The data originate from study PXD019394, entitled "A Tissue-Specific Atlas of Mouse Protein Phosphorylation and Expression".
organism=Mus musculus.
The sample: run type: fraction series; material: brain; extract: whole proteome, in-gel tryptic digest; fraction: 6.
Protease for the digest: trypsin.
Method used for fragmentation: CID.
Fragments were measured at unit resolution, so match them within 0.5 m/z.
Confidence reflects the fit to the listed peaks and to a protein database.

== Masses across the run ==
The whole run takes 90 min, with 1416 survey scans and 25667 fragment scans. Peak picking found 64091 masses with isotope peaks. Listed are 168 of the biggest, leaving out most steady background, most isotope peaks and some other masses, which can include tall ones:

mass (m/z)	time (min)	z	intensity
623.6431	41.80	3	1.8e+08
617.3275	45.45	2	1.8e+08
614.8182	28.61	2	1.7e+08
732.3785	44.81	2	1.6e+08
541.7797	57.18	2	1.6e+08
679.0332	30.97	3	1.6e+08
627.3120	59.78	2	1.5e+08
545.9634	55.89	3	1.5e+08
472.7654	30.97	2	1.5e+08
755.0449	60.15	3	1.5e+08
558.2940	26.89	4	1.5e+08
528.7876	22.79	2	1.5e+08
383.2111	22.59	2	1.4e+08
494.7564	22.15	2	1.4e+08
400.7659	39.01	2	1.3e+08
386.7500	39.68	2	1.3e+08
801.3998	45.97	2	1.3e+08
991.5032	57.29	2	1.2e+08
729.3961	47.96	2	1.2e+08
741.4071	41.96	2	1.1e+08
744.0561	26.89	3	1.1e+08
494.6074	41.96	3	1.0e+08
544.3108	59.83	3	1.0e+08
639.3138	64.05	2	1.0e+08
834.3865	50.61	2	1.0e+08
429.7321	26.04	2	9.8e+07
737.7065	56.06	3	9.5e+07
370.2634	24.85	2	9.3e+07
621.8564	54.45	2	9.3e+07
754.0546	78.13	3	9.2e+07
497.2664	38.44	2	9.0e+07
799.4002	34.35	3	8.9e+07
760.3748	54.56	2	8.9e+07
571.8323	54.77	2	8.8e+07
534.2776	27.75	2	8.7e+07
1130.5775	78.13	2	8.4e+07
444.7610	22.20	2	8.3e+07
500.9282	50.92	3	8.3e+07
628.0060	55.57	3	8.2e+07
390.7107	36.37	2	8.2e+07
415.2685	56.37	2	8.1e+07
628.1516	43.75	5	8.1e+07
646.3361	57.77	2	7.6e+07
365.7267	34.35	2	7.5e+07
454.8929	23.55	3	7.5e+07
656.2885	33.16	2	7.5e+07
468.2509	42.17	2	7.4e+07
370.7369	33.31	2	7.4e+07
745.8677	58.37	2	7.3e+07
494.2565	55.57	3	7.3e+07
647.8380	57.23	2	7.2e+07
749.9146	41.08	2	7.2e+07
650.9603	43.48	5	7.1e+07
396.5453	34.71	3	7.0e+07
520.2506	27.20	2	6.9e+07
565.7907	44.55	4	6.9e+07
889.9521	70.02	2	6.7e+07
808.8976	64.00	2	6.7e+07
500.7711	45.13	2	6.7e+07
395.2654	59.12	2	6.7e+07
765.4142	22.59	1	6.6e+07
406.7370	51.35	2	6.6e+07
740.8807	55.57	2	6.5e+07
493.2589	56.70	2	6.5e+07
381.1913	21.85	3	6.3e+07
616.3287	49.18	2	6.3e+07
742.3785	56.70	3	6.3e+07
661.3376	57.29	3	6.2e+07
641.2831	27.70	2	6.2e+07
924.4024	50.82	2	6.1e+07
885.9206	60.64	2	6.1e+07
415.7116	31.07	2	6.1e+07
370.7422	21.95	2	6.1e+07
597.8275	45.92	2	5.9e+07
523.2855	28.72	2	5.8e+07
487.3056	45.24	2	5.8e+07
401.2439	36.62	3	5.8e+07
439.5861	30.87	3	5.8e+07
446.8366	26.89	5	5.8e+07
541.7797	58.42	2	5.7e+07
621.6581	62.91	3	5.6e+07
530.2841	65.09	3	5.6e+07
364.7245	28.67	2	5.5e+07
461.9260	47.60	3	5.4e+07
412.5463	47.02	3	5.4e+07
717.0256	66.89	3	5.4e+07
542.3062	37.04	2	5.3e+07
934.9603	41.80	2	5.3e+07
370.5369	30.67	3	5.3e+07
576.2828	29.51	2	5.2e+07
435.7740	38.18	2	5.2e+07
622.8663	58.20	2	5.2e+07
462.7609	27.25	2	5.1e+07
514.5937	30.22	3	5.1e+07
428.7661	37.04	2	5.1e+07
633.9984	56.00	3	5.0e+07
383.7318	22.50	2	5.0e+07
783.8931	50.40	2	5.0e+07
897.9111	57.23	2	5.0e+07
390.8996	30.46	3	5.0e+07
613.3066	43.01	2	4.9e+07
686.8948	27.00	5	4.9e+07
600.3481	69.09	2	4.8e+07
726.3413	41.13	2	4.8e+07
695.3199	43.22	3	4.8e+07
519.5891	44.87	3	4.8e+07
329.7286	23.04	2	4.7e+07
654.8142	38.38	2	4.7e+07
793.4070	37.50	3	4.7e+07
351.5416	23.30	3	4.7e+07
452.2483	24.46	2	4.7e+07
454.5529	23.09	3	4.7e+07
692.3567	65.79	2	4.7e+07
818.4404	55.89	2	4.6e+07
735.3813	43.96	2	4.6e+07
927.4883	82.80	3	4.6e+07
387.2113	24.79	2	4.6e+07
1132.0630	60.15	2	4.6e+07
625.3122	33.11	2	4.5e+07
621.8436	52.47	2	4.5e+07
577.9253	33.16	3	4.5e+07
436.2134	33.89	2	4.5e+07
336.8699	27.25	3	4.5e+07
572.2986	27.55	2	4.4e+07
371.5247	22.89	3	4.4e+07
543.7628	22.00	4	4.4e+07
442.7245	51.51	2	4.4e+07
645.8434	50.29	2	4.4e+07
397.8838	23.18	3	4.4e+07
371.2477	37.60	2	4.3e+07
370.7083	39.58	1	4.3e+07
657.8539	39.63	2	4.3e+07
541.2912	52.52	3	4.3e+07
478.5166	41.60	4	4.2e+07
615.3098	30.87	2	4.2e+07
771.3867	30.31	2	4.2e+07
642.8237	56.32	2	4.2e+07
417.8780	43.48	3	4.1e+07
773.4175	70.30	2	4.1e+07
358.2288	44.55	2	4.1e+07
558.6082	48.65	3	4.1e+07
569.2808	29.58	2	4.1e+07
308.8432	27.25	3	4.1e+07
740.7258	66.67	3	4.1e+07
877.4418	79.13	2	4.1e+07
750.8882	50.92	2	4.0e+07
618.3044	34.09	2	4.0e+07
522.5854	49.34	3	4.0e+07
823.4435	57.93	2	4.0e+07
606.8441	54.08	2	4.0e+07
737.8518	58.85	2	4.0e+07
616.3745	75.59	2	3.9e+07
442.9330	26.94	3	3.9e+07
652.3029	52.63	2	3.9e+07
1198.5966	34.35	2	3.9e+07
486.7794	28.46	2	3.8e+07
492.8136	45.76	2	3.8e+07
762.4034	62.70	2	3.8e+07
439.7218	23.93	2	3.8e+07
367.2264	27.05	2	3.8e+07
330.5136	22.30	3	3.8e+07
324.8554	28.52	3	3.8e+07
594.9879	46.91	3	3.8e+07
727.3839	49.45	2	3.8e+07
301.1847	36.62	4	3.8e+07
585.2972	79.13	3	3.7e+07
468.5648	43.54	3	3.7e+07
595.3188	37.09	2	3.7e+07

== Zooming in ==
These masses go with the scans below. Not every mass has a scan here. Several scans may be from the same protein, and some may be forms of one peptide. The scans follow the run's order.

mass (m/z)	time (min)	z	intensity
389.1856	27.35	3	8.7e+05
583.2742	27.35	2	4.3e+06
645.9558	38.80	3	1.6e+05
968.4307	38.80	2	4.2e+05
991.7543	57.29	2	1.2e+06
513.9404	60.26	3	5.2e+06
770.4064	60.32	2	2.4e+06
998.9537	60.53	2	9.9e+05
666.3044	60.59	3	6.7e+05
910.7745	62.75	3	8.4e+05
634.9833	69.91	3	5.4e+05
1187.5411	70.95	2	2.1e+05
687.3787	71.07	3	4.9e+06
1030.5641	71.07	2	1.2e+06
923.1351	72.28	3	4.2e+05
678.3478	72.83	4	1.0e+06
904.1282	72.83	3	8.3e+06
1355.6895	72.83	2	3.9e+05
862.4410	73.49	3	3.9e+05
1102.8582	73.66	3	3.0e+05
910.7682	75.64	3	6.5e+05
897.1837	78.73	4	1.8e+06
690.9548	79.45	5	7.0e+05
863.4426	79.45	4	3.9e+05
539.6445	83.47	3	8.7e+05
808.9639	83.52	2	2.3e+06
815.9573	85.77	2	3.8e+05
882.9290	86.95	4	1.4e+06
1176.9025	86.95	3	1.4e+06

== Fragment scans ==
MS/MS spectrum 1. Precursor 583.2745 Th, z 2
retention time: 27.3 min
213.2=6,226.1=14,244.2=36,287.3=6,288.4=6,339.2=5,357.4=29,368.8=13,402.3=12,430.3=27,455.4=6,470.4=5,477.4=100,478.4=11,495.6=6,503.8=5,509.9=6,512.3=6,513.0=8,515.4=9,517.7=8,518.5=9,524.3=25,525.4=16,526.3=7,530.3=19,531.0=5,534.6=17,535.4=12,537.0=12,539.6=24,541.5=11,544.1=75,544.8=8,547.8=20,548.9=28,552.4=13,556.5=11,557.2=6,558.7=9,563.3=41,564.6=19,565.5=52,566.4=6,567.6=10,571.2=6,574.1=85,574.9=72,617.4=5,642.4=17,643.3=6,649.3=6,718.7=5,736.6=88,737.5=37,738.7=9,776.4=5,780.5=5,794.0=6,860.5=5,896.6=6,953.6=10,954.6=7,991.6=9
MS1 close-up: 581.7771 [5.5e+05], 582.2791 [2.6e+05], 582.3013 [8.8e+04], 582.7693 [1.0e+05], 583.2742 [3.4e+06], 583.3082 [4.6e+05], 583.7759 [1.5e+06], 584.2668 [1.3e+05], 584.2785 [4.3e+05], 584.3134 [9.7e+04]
Match: PDGC(cam)PDHVLR [99%]
Marked peaks:
b2 213.2
y6 2+ 368.8
a4 402.3
b4 430.3
y8 2+ 477.4
y4 524.3
parent-H2O 2+ 574.1
b6 642.4
b6 isotope 643.3
y6 736.6
y6 isotope 737.5
b8-H2O 860.5
y7 896.6
y8 953.6
y8 isotope 954.6
b9 991.6

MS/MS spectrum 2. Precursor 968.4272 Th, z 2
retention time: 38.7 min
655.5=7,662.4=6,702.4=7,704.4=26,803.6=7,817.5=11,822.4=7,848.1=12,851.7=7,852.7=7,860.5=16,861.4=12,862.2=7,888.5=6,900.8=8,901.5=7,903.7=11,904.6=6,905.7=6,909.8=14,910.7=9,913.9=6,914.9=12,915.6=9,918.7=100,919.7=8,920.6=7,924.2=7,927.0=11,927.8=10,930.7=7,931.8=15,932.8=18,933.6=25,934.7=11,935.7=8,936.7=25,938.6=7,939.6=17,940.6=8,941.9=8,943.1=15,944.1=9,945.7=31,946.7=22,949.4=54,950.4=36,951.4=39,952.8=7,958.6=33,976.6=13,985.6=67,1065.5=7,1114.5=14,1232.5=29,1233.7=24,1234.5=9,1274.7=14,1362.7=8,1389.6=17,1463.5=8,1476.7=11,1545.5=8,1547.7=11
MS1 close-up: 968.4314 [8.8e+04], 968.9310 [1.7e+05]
Match: AGIM(ox)ASDC(cam)EPALNQAESR [99%]
Marked peaks:
b7 662.4
y6 704.4
y7 817.5
b8 822.4
y15 2+ 848.1
y8 888.5
b9 951.4
y9 985.6
y10 1114.5
b12 1232.5
y11 1274.7
y12 1389.6
y13 1476.7
y14 1547.7

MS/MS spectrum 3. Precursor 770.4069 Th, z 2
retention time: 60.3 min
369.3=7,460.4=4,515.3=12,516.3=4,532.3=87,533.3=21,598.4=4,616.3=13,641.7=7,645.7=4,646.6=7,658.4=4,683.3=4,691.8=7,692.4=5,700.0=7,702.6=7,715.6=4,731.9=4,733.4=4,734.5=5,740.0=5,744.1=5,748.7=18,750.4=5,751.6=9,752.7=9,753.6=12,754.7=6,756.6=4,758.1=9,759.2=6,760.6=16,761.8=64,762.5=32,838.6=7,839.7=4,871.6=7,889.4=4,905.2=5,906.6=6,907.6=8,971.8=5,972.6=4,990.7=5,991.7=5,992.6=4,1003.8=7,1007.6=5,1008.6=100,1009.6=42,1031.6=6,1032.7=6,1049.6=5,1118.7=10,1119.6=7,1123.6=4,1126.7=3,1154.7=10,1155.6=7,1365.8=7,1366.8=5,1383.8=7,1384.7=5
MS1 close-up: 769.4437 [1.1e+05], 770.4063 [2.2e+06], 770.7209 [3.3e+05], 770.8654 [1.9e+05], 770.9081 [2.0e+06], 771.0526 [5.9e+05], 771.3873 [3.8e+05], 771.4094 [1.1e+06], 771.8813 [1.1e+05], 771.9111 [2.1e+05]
Match: RIFDAVGFTFPNR [99%]
Marked peaks:
y3-NH3 369.3
b4-NH3 or y4-H2O 515.3
b4 532.3
y4 533.3
y5-H2O 616.3
y12 2+ 692.4
parent-H2O 2+ 761.8
y7 838.6
y7 isotope 839.7
b8-NH3 889.4
b8 906.6
b9 1007.6
y9 1008.6
y9 isotope 1009.6
y10 1123.6
a10 1126.7
b10 1154.7
b10 isotope 1155.6
y12 1383.8
y12 isotope 1384.7

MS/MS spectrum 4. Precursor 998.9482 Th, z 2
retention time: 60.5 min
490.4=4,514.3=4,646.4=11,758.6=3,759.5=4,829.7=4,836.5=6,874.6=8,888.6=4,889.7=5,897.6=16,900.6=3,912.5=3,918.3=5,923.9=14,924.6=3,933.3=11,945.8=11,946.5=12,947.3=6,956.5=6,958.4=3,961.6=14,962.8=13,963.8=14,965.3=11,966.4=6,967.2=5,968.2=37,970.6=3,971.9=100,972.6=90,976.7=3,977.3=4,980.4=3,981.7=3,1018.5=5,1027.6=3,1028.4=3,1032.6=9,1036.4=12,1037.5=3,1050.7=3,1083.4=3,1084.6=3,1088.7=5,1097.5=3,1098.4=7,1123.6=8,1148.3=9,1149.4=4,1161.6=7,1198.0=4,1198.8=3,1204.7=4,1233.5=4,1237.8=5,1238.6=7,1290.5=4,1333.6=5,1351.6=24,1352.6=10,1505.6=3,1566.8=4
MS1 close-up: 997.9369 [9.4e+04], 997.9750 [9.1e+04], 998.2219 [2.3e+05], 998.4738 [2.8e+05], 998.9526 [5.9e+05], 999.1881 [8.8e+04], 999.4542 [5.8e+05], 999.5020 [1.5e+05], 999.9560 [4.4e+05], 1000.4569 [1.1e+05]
Match: TLYEEAEEASDISQQVAN [90%]
Marked peaks:
y6 646.4
y7 759.5
b7 836.5
y8 874.6
y9 961.6
b9-H2O 1018.5
y10 1032.6
b9 1036.4
b9 isotope 1037.5
b10 1123.6
y11 1161.6
b11 1238.6
b12-H2O 1333.6
b12 1351.6
b12 isotope 1352.6
b14 1566.8

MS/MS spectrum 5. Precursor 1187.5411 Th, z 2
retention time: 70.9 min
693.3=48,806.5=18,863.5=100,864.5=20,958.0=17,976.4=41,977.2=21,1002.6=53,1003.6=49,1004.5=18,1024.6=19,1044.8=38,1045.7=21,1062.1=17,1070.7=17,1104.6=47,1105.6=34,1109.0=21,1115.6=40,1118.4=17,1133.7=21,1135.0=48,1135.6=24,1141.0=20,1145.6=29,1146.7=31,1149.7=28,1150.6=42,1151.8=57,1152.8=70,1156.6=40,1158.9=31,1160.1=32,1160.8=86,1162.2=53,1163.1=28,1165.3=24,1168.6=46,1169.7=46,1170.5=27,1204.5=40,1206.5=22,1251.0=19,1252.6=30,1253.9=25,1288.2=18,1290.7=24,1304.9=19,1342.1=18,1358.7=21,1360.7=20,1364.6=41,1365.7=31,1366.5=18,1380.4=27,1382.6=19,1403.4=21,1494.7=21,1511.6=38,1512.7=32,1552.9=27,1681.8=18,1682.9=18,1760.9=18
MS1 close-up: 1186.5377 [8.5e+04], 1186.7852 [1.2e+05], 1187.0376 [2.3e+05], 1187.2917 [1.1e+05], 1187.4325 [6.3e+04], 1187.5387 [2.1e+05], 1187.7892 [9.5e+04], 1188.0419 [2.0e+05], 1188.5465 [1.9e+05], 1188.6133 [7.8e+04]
Match: EDVVTAC(cam)YALM(ox)ELGIQEC(cam)TR [90%]
Marked peaks:
y5 693.3
y6 806.5
y7 863.5
y7 isotope 864.5
y8 976.4
y8 isotope 977.2
y9 1105.6
y10 1252.6
y11 1365.7
y11 isotope 1366.5
b13 1511.6
b13 isotope 1512.7
b15 1681.8
b15 isotope 1682.9

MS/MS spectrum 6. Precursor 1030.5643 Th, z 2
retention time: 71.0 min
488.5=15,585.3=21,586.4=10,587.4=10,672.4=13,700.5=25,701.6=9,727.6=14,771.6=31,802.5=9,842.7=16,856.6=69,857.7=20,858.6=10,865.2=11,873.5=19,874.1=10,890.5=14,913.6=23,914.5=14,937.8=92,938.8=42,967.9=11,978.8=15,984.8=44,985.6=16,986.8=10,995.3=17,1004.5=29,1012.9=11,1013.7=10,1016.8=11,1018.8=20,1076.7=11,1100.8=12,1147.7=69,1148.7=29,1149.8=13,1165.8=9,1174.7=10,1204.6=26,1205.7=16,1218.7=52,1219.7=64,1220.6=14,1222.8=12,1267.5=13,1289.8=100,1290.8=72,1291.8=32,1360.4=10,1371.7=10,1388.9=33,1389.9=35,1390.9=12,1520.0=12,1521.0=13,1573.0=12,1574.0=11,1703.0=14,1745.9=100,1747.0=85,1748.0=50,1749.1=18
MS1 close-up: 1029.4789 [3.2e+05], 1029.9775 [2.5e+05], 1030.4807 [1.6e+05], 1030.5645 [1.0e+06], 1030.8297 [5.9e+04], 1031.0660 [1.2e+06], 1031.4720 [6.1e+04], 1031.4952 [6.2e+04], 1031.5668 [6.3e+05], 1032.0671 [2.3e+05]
Match: SVKPEMVAAYQGVLVELAR [99%]
Marked peaks:
y4 488.5
y5 587.4
b6 672.4
y6 700.5
y6 isotope 701.6
b7 771.6
y8 856.6
y8 isotope 857.7
y16 2+ 873.5
b9 913.6
b9 isotope 914.5
y17 2+ 937.8
y9 984.8
y9 isotope 985.6
b10 1076.7
y10 1147.7
y10 isotope 1148.7
b11 1204.6
b11 isotope 1205.7
y11 1218.7
y12 1289.8
y12 isotope 1290.8
y13 1388.9
y13 isotope 1389.9
y14 1520.0
y14 isotope 1521.0
b15 1573.0
b15 isotope 1574.0
y16 1745.9
y16 isotope 1747.0

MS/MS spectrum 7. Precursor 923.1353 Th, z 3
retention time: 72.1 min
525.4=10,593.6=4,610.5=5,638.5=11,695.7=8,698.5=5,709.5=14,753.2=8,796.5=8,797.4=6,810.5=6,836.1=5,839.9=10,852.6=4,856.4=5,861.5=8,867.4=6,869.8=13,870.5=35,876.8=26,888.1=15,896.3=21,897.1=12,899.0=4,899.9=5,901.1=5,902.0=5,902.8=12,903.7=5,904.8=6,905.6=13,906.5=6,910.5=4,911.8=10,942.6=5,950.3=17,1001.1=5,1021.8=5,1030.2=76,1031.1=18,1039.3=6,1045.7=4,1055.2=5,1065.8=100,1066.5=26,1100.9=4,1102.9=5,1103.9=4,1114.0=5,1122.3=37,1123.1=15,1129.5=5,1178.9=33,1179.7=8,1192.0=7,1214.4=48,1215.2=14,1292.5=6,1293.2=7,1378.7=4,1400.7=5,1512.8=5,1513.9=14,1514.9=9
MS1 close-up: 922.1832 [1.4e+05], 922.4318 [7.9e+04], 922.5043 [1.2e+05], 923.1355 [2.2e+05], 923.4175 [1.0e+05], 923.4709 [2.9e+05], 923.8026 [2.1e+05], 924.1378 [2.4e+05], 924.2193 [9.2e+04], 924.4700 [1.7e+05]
Match: ALGVALLAC(cam)FC(cam)SDPE(cam)LASHPQVLNK [45%]; else ALGVALLAC(cam)FC(cam)SDPELASH(cam)PQVLNK [15%]; else ALGVALLAC(cam)FC(cam)SD(cam)PELASHPQVLNK [5%]
Localization is not certain.
Marked peaks for the first candidate:
b6 525.4
b7 638.5
y12 2+ 695.7
y6 698.5
b8 709.5
y13 2+ 753.2
y14 2+ 796.5
y15 2+ 876.8
b16 2+ 888.1
y8-NH3 905.6
y8-NH3 isotope 906.5
y16 2+ 950.3
y17 2+ 1030.2
y18 2+ 1065.8
y19 2+ 1122.3
y20 2+ 1178.9
y21 2+ 1214.4
b13 1378.7

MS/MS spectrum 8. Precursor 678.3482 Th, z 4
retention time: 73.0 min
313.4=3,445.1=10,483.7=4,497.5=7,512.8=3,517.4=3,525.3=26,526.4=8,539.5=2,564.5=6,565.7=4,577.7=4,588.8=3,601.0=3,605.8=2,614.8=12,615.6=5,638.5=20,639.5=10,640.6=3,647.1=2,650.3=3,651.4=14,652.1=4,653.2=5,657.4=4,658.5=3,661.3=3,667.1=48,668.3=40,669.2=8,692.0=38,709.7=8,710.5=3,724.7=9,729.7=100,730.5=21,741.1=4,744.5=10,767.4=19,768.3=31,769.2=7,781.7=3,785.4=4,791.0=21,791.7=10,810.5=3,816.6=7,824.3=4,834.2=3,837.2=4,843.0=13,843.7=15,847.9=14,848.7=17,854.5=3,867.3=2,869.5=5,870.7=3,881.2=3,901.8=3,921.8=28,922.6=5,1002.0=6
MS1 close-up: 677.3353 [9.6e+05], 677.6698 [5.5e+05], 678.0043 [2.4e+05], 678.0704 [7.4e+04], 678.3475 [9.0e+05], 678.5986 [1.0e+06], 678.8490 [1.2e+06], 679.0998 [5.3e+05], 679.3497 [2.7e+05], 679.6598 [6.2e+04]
Match: ALGVALLAC(cam)FC(cam)SDPELASHPQVLNK [99%]
Marked peaks:
y12 3+ 445.1
b6 525.3
b6 isotope 526.4
y16 3+ 614.8
b7 638.5
b7 isotope 639.5
y12 2+ 667.1
y18 3+ 692.0
y13 2+ 724.7
y19 3+ or b14-H2O 2+ 729.7
y20 3+ 767.4
y14 2+ 768.3
y21 3+ 791.0
y23 3+ 843.0
y15 2+ 847.9
b9 869.5
b9 isotope 870.7
y16 2+ 921.8

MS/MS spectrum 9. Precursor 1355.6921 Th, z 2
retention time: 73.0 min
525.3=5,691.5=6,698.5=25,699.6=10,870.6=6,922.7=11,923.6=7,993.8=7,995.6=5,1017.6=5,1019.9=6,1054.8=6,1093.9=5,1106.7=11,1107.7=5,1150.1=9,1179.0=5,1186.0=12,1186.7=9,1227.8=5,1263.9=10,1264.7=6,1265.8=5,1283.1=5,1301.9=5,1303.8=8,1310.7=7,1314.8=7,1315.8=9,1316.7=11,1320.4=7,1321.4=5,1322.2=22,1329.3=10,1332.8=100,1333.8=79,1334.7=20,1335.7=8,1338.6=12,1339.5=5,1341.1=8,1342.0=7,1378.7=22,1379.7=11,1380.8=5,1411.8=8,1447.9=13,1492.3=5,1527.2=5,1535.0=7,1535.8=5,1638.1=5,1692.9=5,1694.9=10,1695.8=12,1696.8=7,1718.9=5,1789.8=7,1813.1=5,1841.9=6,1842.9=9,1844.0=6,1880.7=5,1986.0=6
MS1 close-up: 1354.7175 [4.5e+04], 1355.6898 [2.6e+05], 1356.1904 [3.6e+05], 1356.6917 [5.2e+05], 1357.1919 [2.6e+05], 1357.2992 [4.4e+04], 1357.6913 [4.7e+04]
Match: ALGVALLAC(cam)FC(cam)SDPELASHPQVLNK [99%]
Marked peaks:
b6 525.3
b8-H2O 691.5
y6 698.5
y6 isotope 699.6
y8 922.7
y8 isotope 923.6
y9 993.8
y10 1106.7
y10 isotope 1107.7
y20 2+ 1150.1
y21 2+ 1186.0
y23 2+ 1263.9
y12-H2O 1314.8
y12-NH3 1315.8
y24 2+ 1320.4
y12 1332.8
y12 isotope 1333.8
b13 1378.7
b13 isotope 1379.7
y13 1447.9
y14 1535.0
y14 isotope 1535.8
y15 1694.9
y15 isotope 1695.8
y16 1841.9

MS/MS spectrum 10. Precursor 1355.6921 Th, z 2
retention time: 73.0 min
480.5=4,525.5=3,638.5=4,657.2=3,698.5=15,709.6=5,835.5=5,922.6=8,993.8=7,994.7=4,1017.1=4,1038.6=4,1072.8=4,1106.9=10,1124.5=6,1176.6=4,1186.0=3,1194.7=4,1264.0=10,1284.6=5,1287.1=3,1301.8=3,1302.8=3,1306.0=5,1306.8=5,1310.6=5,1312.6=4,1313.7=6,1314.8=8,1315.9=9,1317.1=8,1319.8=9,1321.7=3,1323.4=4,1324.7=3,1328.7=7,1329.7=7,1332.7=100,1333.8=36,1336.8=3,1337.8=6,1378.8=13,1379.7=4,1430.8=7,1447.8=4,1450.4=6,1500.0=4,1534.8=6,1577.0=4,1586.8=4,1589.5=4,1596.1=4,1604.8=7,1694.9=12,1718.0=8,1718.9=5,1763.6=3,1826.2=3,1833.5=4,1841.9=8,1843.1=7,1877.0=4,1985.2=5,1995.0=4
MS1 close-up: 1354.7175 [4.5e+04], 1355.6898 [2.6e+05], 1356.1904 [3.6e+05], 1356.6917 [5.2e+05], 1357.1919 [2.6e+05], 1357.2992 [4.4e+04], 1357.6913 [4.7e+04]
Same precursor as scan 9 and at about the same time. The peaks in common include that scan's y8, y9, y10, y12, y14, y15, y16 and y23 2+.
Match: ALGVALLAC(cam)FC(cam)SDPELASHPQVLNK [99%]
Marked peaks:
b6 525.5
b7 638.5
y6 698.5
b8 709.6
y7 835.5
y8 922.6
y9 993.8
y9 isotope 994.7
y10 1106.9
b11 1176.6
y23 2+ 1264.0
y12-H2O 1314.8
y12-NH3 1315.9
y12-NH3 isotope 1317.1
y12 1332.7
y12 isotope 1333.8
b13 1378.8
b13 isotope 1379.7
y13-NH3 1430.8
y14 1534.8
b15-H2O 1586.8
b15 1604.8
y15 1694.9
b16 1718.0
b16 isotope 1718.9
y16 1841.9
b19-H2O 1995.0

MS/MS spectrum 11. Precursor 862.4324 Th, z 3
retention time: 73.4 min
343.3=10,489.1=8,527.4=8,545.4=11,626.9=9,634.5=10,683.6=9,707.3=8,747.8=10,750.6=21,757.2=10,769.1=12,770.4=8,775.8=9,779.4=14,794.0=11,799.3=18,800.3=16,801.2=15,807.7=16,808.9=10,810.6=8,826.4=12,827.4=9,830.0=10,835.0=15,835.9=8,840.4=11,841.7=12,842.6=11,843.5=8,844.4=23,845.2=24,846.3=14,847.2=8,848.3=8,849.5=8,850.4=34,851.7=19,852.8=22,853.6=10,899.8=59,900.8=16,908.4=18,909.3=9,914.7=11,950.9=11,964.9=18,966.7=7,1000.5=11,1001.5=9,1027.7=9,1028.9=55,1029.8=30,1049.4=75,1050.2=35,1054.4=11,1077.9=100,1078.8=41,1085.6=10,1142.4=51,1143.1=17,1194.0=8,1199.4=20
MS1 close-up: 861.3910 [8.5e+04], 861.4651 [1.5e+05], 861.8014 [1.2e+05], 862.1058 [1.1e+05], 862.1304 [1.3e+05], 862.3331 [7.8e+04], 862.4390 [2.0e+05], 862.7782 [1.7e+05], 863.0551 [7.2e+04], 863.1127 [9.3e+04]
Match: DGEEGPTTALTFLYLPRPPADPAR via the M+1 peak [50%]
Marked peaks:
y3 343.3
y10 2+ 545.4
y11 2+ 626.9
y12 2+ 683.6
y13 2+ 757.2
y14 2+ 807.7
y16 2+ 899.8
y18 2+ 1000.5
b19 2+ 1028.9
y19 2+ 1049.4
b11-H2O 1054.4
y20 2+ 1077.9
y21 2+ 1142.4

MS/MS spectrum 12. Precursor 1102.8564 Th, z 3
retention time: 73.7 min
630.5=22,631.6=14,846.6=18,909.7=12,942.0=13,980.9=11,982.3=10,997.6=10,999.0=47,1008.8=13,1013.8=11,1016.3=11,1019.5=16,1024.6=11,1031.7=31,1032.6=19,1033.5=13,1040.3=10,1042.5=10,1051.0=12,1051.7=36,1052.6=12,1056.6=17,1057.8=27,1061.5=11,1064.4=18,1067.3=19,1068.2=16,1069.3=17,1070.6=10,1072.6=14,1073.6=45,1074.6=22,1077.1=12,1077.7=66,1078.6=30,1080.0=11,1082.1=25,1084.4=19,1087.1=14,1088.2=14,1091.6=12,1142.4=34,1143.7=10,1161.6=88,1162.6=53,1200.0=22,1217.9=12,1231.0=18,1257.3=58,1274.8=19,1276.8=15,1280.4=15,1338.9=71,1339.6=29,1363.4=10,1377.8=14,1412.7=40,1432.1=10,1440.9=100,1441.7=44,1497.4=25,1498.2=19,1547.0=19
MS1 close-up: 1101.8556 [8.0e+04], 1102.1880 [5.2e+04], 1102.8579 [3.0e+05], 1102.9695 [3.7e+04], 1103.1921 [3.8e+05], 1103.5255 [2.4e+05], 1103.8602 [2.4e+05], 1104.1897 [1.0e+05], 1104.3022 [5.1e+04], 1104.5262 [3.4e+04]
Match: TLVLGFYDDAPPQDHFLTDPAFSEPAEGTR [99%]
Marked peaks:
y6 630.5
y25 3+ 942.0
b18 2+ 1016.3
b9 1024.6
y28 3+ 1031.7
y10 1064.4
b19 2+ 1073.6
y21 2+ 1142.4
y11 1161.6
y11 isotope 1162.6
y22 2+ 1200.0
b22 2+ 1231.0
y23 2+ 1257.3
b23 2+ 1274.8
y24 2+ 1338.9
y13 1377.8
y26 2+ 1440.9
y27 2+ 1497.4
y28 2+ 1547.0

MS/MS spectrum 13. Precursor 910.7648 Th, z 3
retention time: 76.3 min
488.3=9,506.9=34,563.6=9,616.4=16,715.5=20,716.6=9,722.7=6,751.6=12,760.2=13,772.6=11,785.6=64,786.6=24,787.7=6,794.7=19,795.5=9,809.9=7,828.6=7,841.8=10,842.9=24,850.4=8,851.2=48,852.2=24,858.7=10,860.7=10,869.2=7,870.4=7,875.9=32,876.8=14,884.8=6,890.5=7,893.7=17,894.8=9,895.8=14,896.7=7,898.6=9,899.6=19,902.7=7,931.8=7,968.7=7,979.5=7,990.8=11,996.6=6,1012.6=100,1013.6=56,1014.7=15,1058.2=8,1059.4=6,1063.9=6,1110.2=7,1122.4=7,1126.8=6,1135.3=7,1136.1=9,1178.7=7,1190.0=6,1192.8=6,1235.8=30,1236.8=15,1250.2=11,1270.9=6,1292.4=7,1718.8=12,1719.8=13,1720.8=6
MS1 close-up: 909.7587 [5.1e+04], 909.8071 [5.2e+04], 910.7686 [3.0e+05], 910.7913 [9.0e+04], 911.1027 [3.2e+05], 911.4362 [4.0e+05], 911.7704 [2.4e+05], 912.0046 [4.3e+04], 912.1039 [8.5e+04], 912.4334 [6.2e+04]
Match: DAC(cam)FTSLM(ox)NTLM(ox)TSLPSLVQQQGR [90%]
Marked peaks:
y4 488.3
y9 2+ 506.9
y10 2+ 563.6
y5 616.4
y6 715.5
y6 isotope 716.6
b13 2+ 760.2
b14-H2O 2+ 794.7
y7 828.6
b15-H2O 2+ 851.2
y8-NH3 898.6
b16-H2O 2+ 899.6
y17 2+ 968.7
y9 1012.6
y9 isotope 1013.6
b19 2+ 1058.2
y20-H2O 2+ 1110.2
b20 2+ 1122.4
y21 2+ 1192.8
b22 2+ 1250.2
b15 1718.8
b15 isotope 1719.8

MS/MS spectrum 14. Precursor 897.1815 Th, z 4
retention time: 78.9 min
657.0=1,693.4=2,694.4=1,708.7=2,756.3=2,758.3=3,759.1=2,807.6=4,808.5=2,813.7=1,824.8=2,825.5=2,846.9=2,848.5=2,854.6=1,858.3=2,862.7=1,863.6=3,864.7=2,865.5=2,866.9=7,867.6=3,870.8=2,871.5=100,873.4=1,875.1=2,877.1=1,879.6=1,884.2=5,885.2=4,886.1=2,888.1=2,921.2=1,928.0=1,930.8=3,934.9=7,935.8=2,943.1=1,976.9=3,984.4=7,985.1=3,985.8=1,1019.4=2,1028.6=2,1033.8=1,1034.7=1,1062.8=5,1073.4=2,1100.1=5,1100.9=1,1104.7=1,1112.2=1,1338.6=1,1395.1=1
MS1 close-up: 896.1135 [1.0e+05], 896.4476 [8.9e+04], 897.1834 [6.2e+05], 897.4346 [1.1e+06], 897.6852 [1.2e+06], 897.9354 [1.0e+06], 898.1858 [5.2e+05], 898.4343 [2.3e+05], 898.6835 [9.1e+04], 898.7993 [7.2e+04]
Match: no peptide assigned

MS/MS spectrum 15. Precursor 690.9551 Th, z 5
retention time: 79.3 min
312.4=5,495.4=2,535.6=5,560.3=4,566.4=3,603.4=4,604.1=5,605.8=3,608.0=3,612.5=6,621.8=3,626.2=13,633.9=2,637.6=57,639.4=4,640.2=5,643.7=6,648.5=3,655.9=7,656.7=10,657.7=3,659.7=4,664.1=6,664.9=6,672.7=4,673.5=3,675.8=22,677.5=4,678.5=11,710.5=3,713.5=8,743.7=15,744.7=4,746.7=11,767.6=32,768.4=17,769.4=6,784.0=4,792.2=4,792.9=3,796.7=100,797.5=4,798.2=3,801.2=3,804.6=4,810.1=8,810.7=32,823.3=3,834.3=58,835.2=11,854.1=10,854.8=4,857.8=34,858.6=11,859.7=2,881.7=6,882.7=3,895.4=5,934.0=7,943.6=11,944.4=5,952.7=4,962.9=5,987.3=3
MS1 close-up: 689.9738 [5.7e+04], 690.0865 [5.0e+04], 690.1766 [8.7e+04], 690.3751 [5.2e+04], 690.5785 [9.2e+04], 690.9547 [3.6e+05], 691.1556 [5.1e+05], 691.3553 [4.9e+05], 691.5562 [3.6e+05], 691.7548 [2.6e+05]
Match: IGVPQASDLAAEAVVLHYTDWLHPEDPTHLR [90%]
Marked peaks:
b5 495.4
b6 566.4
y18 3+ 743.7
y22 3+ 857.8
b26 3+ 943.6

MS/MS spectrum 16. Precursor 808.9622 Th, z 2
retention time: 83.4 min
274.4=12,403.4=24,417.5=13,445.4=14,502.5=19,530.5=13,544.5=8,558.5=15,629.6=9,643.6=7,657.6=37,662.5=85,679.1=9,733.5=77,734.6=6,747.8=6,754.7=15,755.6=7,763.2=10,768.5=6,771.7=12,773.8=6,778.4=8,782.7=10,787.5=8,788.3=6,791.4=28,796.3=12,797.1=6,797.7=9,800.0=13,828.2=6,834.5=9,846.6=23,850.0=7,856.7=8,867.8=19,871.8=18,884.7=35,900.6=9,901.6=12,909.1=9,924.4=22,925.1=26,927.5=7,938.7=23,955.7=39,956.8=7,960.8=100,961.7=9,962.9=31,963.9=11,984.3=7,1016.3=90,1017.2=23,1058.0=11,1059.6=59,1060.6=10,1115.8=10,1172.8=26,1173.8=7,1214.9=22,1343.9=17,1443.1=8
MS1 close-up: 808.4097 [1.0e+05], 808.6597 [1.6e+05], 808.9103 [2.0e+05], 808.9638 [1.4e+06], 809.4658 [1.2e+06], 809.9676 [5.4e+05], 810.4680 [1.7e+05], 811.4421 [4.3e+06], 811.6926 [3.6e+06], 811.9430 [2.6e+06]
Match: FLALLVNLAC(cam)VEVR [99%]
Marked peaks:
y2 274.4
y3 403.4
a4 417.5
b4 445.4
y4 502.5
a5 or y9 2+ 530.5
b5 558.5
a6 629.6
y11 2+ 643.6
b6 657.6
y5 662.5
y12 2+ 679.1
y6 733.5
y6 isotope 734.6
b7-NH3 754.7
b7-NH3 isotope 755.6
b7 771.7
parent-H2O 2+ 800.0
y7 846.6
a8 856.7
b8 884.7
b9-NH3 938.7
b9 955.7
b9 isotope 956.8
y8 960.8
y8 isotope 961.7
y9 1059.6
y9 isotope 1060.6
b10 1115.8
y10 1172.8
y10 isotope 1173.8
b11 1214.9
b12 1343.9
b13 1443.1

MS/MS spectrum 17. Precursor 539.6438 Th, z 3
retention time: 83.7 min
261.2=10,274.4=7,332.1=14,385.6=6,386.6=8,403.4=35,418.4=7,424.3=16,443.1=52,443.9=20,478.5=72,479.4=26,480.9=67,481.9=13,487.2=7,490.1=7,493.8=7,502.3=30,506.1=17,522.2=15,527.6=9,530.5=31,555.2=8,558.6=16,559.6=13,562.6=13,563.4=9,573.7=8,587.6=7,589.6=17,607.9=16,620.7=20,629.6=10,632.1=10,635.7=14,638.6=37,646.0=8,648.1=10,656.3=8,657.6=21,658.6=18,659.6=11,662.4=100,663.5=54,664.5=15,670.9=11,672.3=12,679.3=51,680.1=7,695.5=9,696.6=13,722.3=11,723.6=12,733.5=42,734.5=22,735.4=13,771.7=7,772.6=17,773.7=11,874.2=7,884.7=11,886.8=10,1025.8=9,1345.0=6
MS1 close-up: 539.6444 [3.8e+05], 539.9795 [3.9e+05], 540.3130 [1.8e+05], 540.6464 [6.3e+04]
The same neutral mass as scan 16, in a different charge state and at about the same time. Shared peaks include that scan's b7, b8, y2, y3, y4, y5, y6 and y12 2+.
Match: FLALLVNLAC(cam)VEVR [99%]
Marked peaks:
b2 261.2
y2 274.4
y5 2+ or b3 332.1
b7 2+ 386.6
y3 403.4
b8 2+ 443.1
b9 2+ 478.5
y8 2+ 480.9
y4 502.3
y9 2+ 530.5
b10 2+ or b5 558.6
b11 2+ 607.9
a6 629.6
b6 657.6
y5 662.4
y5 isotope 663.5
y12 2+ 679.3
b13 2+ 722.3
y6 733.5
y6 isotope 734.5
b7 771.7
b8 884.7

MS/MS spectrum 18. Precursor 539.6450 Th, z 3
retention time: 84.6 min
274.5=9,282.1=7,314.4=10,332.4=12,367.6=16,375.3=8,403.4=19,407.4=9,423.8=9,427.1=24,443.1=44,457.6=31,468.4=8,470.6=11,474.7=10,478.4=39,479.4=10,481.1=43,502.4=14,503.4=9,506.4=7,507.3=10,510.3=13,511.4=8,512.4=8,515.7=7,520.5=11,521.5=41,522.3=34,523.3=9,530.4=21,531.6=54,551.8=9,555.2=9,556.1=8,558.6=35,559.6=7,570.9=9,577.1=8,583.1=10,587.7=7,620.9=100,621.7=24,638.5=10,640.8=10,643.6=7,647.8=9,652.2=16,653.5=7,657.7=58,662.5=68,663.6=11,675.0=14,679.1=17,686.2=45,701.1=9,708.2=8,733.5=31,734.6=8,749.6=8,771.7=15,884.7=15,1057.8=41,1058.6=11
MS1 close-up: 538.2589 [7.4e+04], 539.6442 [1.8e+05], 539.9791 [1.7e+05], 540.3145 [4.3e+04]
The same neutral mass as scan 16, at another charge. Shared peaks include scan 16's b8, y2, y3, y4, y5, y6, y11 2+ and y12 2+.
Match: FLALLVNLAC(cam)VEVR [99%]
Marked peaks:
y2 274.5
b3-H2O 314.4
b3 332.4
y3 403.4
b8 2+ 443.1
b9 2+ 478.4
y8 2+ 481.1
y4 502.4
y9 2+ 530.4
b5 or b10 2+ 558.6
y11 2+ 643.6
b6 657.7
y5 662.5
y5 isotope 663.6
y12 2+ 679.1
y6 733.5
y6 isotope 734.6
b7 771.7
b8 884.7

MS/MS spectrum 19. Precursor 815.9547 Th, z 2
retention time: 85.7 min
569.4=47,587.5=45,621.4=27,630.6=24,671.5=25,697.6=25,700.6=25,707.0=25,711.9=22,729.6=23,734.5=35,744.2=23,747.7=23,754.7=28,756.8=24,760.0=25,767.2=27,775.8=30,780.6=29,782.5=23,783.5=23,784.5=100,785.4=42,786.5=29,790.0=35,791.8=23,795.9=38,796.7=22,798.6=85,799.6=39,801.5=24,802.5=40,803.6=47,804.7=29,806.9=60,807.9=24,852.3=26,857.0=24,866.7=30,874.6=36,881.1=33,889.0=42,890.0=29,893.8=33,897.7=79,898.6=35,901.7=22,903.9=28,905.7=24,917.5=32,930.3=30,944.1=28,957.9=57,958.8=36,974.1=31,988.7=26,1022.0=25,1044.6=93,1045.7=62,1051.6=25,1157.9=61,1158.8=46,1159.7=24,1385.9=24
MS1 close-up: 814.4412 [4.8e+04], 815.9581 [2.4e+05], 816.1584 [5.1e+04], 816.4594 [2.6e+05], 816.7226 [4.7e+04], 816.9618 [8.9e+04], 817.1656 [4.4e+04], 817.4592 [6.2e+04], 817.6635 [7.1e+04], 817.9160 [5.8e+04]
Match: FAAAILFLSQSHVAR [99%]
Marked peaks:
y5 569.4
b6 587.5
y12 2+ 671.5
y6 697.6
y13 2+ 707.0
b7 734.5
y7 784.5
y7 isotope 785.4
parent-H2O 2+ 806.9
y8 897.7
y8 isotope 898.6
y9 1044.6
y9 isotope 1045.7
y10 1157.9
y10 isotope 1158.8
b13 1385.9

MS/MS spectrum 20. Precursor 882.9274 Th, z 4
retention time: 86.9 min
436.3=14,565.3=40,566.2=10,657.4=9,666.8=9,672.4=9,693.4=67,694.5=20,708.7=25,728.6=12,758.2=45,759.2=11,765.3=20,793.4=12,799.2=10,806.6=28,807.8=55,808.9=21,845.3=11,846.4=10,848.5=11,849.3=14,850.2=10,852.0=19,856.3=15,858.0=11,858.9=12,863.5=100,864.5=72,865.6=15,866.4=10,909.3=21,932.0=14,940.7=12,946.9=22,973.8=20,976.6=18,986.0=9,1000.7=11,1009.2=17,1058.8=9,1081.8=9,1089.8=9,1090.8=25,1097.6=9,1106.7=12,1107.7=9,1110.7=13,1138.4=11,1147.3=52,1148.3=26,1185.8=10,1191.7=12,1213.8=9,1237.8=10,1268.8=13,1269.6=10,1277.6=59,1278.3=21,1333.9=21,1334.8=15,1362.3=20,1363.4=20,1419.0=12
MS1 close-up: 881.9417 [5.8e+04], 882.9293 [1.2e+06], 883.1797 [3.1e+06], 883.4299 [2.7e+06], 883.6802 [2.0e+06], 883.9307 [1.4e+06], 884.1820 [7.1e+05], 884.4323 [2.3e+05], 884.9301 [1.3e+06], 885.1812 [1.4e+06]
Relative to scan 5, this peptide measures about 1154.61 Da heavier. Recurring here: that scan's y5, y6, y7 and y8.
Match: LALEETGTEVKEDVVTAC(cam)YALMELGIQEC(cam)TR [90%]
Marked peaks:
y3 436.3
y4 565.3
y4 isotope 566.2
b6 657.4
y5 693.4
y5 isotope 694.5
b13 2+ 708.7
b14 2+ 758.2
y6 806.6
b15 2+ 807.8
b16 2+ 858.0
y7 863.5
b18 2+ 973.8
y8 976.6
b20 2+ 1090.8
b21 2+ 1147.3
b23 2+ 1277.6
b24 2+ 1333.9
b25 2+ 1362.3
b26 2+ 1419.0

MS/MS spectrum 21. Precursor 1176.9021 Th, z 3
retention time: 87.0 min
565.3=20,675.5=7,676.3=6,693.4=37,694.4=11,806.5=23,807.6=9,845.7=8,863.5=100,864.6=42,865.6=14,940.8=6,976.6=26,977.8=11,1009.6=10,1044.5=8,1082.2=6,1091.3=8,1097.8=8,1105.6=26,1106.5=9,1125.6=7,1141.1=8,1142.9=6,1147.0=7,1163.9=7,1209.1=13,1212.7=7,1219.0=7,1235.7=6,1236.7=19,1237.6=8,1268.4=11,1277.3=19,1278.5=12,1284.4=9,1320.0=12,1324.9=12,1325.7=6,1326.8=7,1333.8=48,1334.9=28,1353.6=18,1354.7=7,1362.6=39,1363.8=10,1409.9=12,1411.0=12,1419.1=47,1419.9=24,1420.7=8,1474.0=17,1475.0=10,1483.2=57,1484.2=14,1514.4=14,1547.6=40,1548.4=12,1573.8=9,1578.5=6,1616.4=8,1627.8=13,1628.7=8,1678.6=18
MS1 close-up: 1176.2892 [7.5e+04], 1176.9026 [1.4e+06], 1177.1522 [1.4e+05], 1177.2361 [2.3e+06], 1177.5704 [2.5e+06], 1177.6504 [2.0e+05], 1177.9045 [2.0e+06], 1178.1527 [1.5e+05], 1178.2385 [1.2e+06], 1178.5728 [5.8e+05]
Same neutral mass as scan 20, in a different charge state and at about the same time. Shared peaks include scan 20's b24 2+, b25 2+, b26 2+, y4, y5, y6, y7 and y8.
Match: LALEETGTEVKEDVVTAC(cam)YALMELGIQEC(cam)TR [90%]
Marked peaks:
y4 565.3
y5 693.4
y5 isotope 694.4
y6 806.5
y7 863.5
y7 isotope 864.6
y8 976.6
y8 isotope 977.8
y9 1105.6
y9 isotope 1106.5
b22 2+ 1212.7
y10 1236.7
y10 isotope 1237.6
b23-H2O 2+ 1268.4
b23 2+ 1277.3
y22-H2O 2+ 1284.4
b24-H2O 2+ 1324.9
b24 2+ 1333.8
b25 2+ 1362.6
b26-H2O 2+ 1409.9
b26 2+ 1419.1
y12 1420.7
b27-H2O 2+ 1474.0
b28 2+ 1547.6
y28 2+ 1616.4

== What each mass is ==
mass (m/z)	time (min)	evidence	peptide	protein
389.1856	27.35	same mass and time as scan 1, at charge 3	PDGC(cam)PDHVLR	Ncdn
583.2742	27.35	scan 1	PDGC(cam)PDHVLR	Ncdn
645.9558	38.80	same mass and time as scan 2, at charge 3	AGIM(ox)ASDC(cam)EPALNQAESR	Ncdn
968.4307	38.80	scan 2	AGIM(ox)ASDC(cam)EPALNQAESR	Ncdn
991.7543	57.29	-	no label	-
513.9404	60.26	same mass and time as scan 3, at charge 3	RIFDAVGFTFPNR	Ncdn
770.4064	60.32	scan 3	RIFDAVGFTFPNR	Ncdn
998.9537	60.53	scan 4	TLYEEAEEASDISQQVAN	Ncdn
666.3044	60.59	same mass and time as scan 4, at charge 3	TLYEEAEEASDISQQVAN	Ncdn
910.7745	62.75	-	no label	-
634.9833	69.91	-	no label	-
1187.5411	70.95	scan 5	EDVVTAC(cam)YALM(ox)ELGIQEC(cam)TR	Ncdn
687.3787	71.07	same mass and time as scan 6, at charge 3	SVKPEMVAAYQGVLVELAR	Ncdn
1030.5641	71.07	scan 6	SVKPEMVAAYQGVLVELAR	Ncdn
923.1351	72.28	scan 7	ALGVALLAC(cam)FC(cam)SDPE(cam)LASHPQVLNK (only a guess)	Ncdn, if the peptide is right
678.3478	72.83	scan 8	ALGVALLAC(cam)FC(cam)SDPELASHPQVLNK	Ncdn
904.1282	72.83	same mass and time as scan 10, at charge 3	ALGVALLAC(cam)FC(cam)SDPELASHPQVLNK	Ncdn
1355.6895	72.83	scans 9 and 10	ALGVALLAC(cam)FC(cam)SDPELASHPQVLNK	Ncdn
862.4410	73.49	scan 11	DGEEGPTTALTFLYLPRPPADPAR via the M+1 peak (uncertain)	Slc12a9, if the peptide is right
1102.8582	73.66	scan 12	TLVLGFYDDAPPQDHFLTDPAFSEPAEGTR	Slc12a9
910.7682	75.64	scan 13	DAC(cam)FTSLM(ox)NTLM(ox)TSLPSLVQQQGR	Ncdn
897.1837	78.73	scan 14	no label	-
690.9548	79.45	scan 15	IGVPQASDLAAEAVVLHYTDWLHPEDPTHLR	Ache
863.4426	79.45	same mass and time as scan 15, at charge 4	IGVPQASDLAAEAVVLHYTDWLHPEDPTHLR	Ache
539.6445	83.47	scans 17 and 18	FLALLVNLAC(cam)VEVR	Ncdn
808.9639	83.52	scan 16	FLALLVNLAC(cam)VEVR	Ncdn
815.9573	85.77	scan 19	FAAAILFLSQSHVAR	Ncdn
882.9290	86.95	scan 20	LALEETGTEVKEDVVTAC(cam)YALMELGIQEC(cam)TR	Ncdn
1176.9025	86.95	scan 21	LALEETGTEVKEDVVTAC(cam)YALMELGIQEC(cam)TR	Ncdn

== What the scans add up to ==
- Scans 1, 2, 3, 4, 5, 6, 8, 9, 10, 13, 16, 17, 18, 19, 20 and 21: 11 peptides of Neurochondrin (Ncdn, Q9Z0E0). These scans cover residues 15-32, 75-87, 95-129, 306-350, 427-444, 539-562, 596-610 and 678-696 of its 729 residues. Scan 7 may belong here too.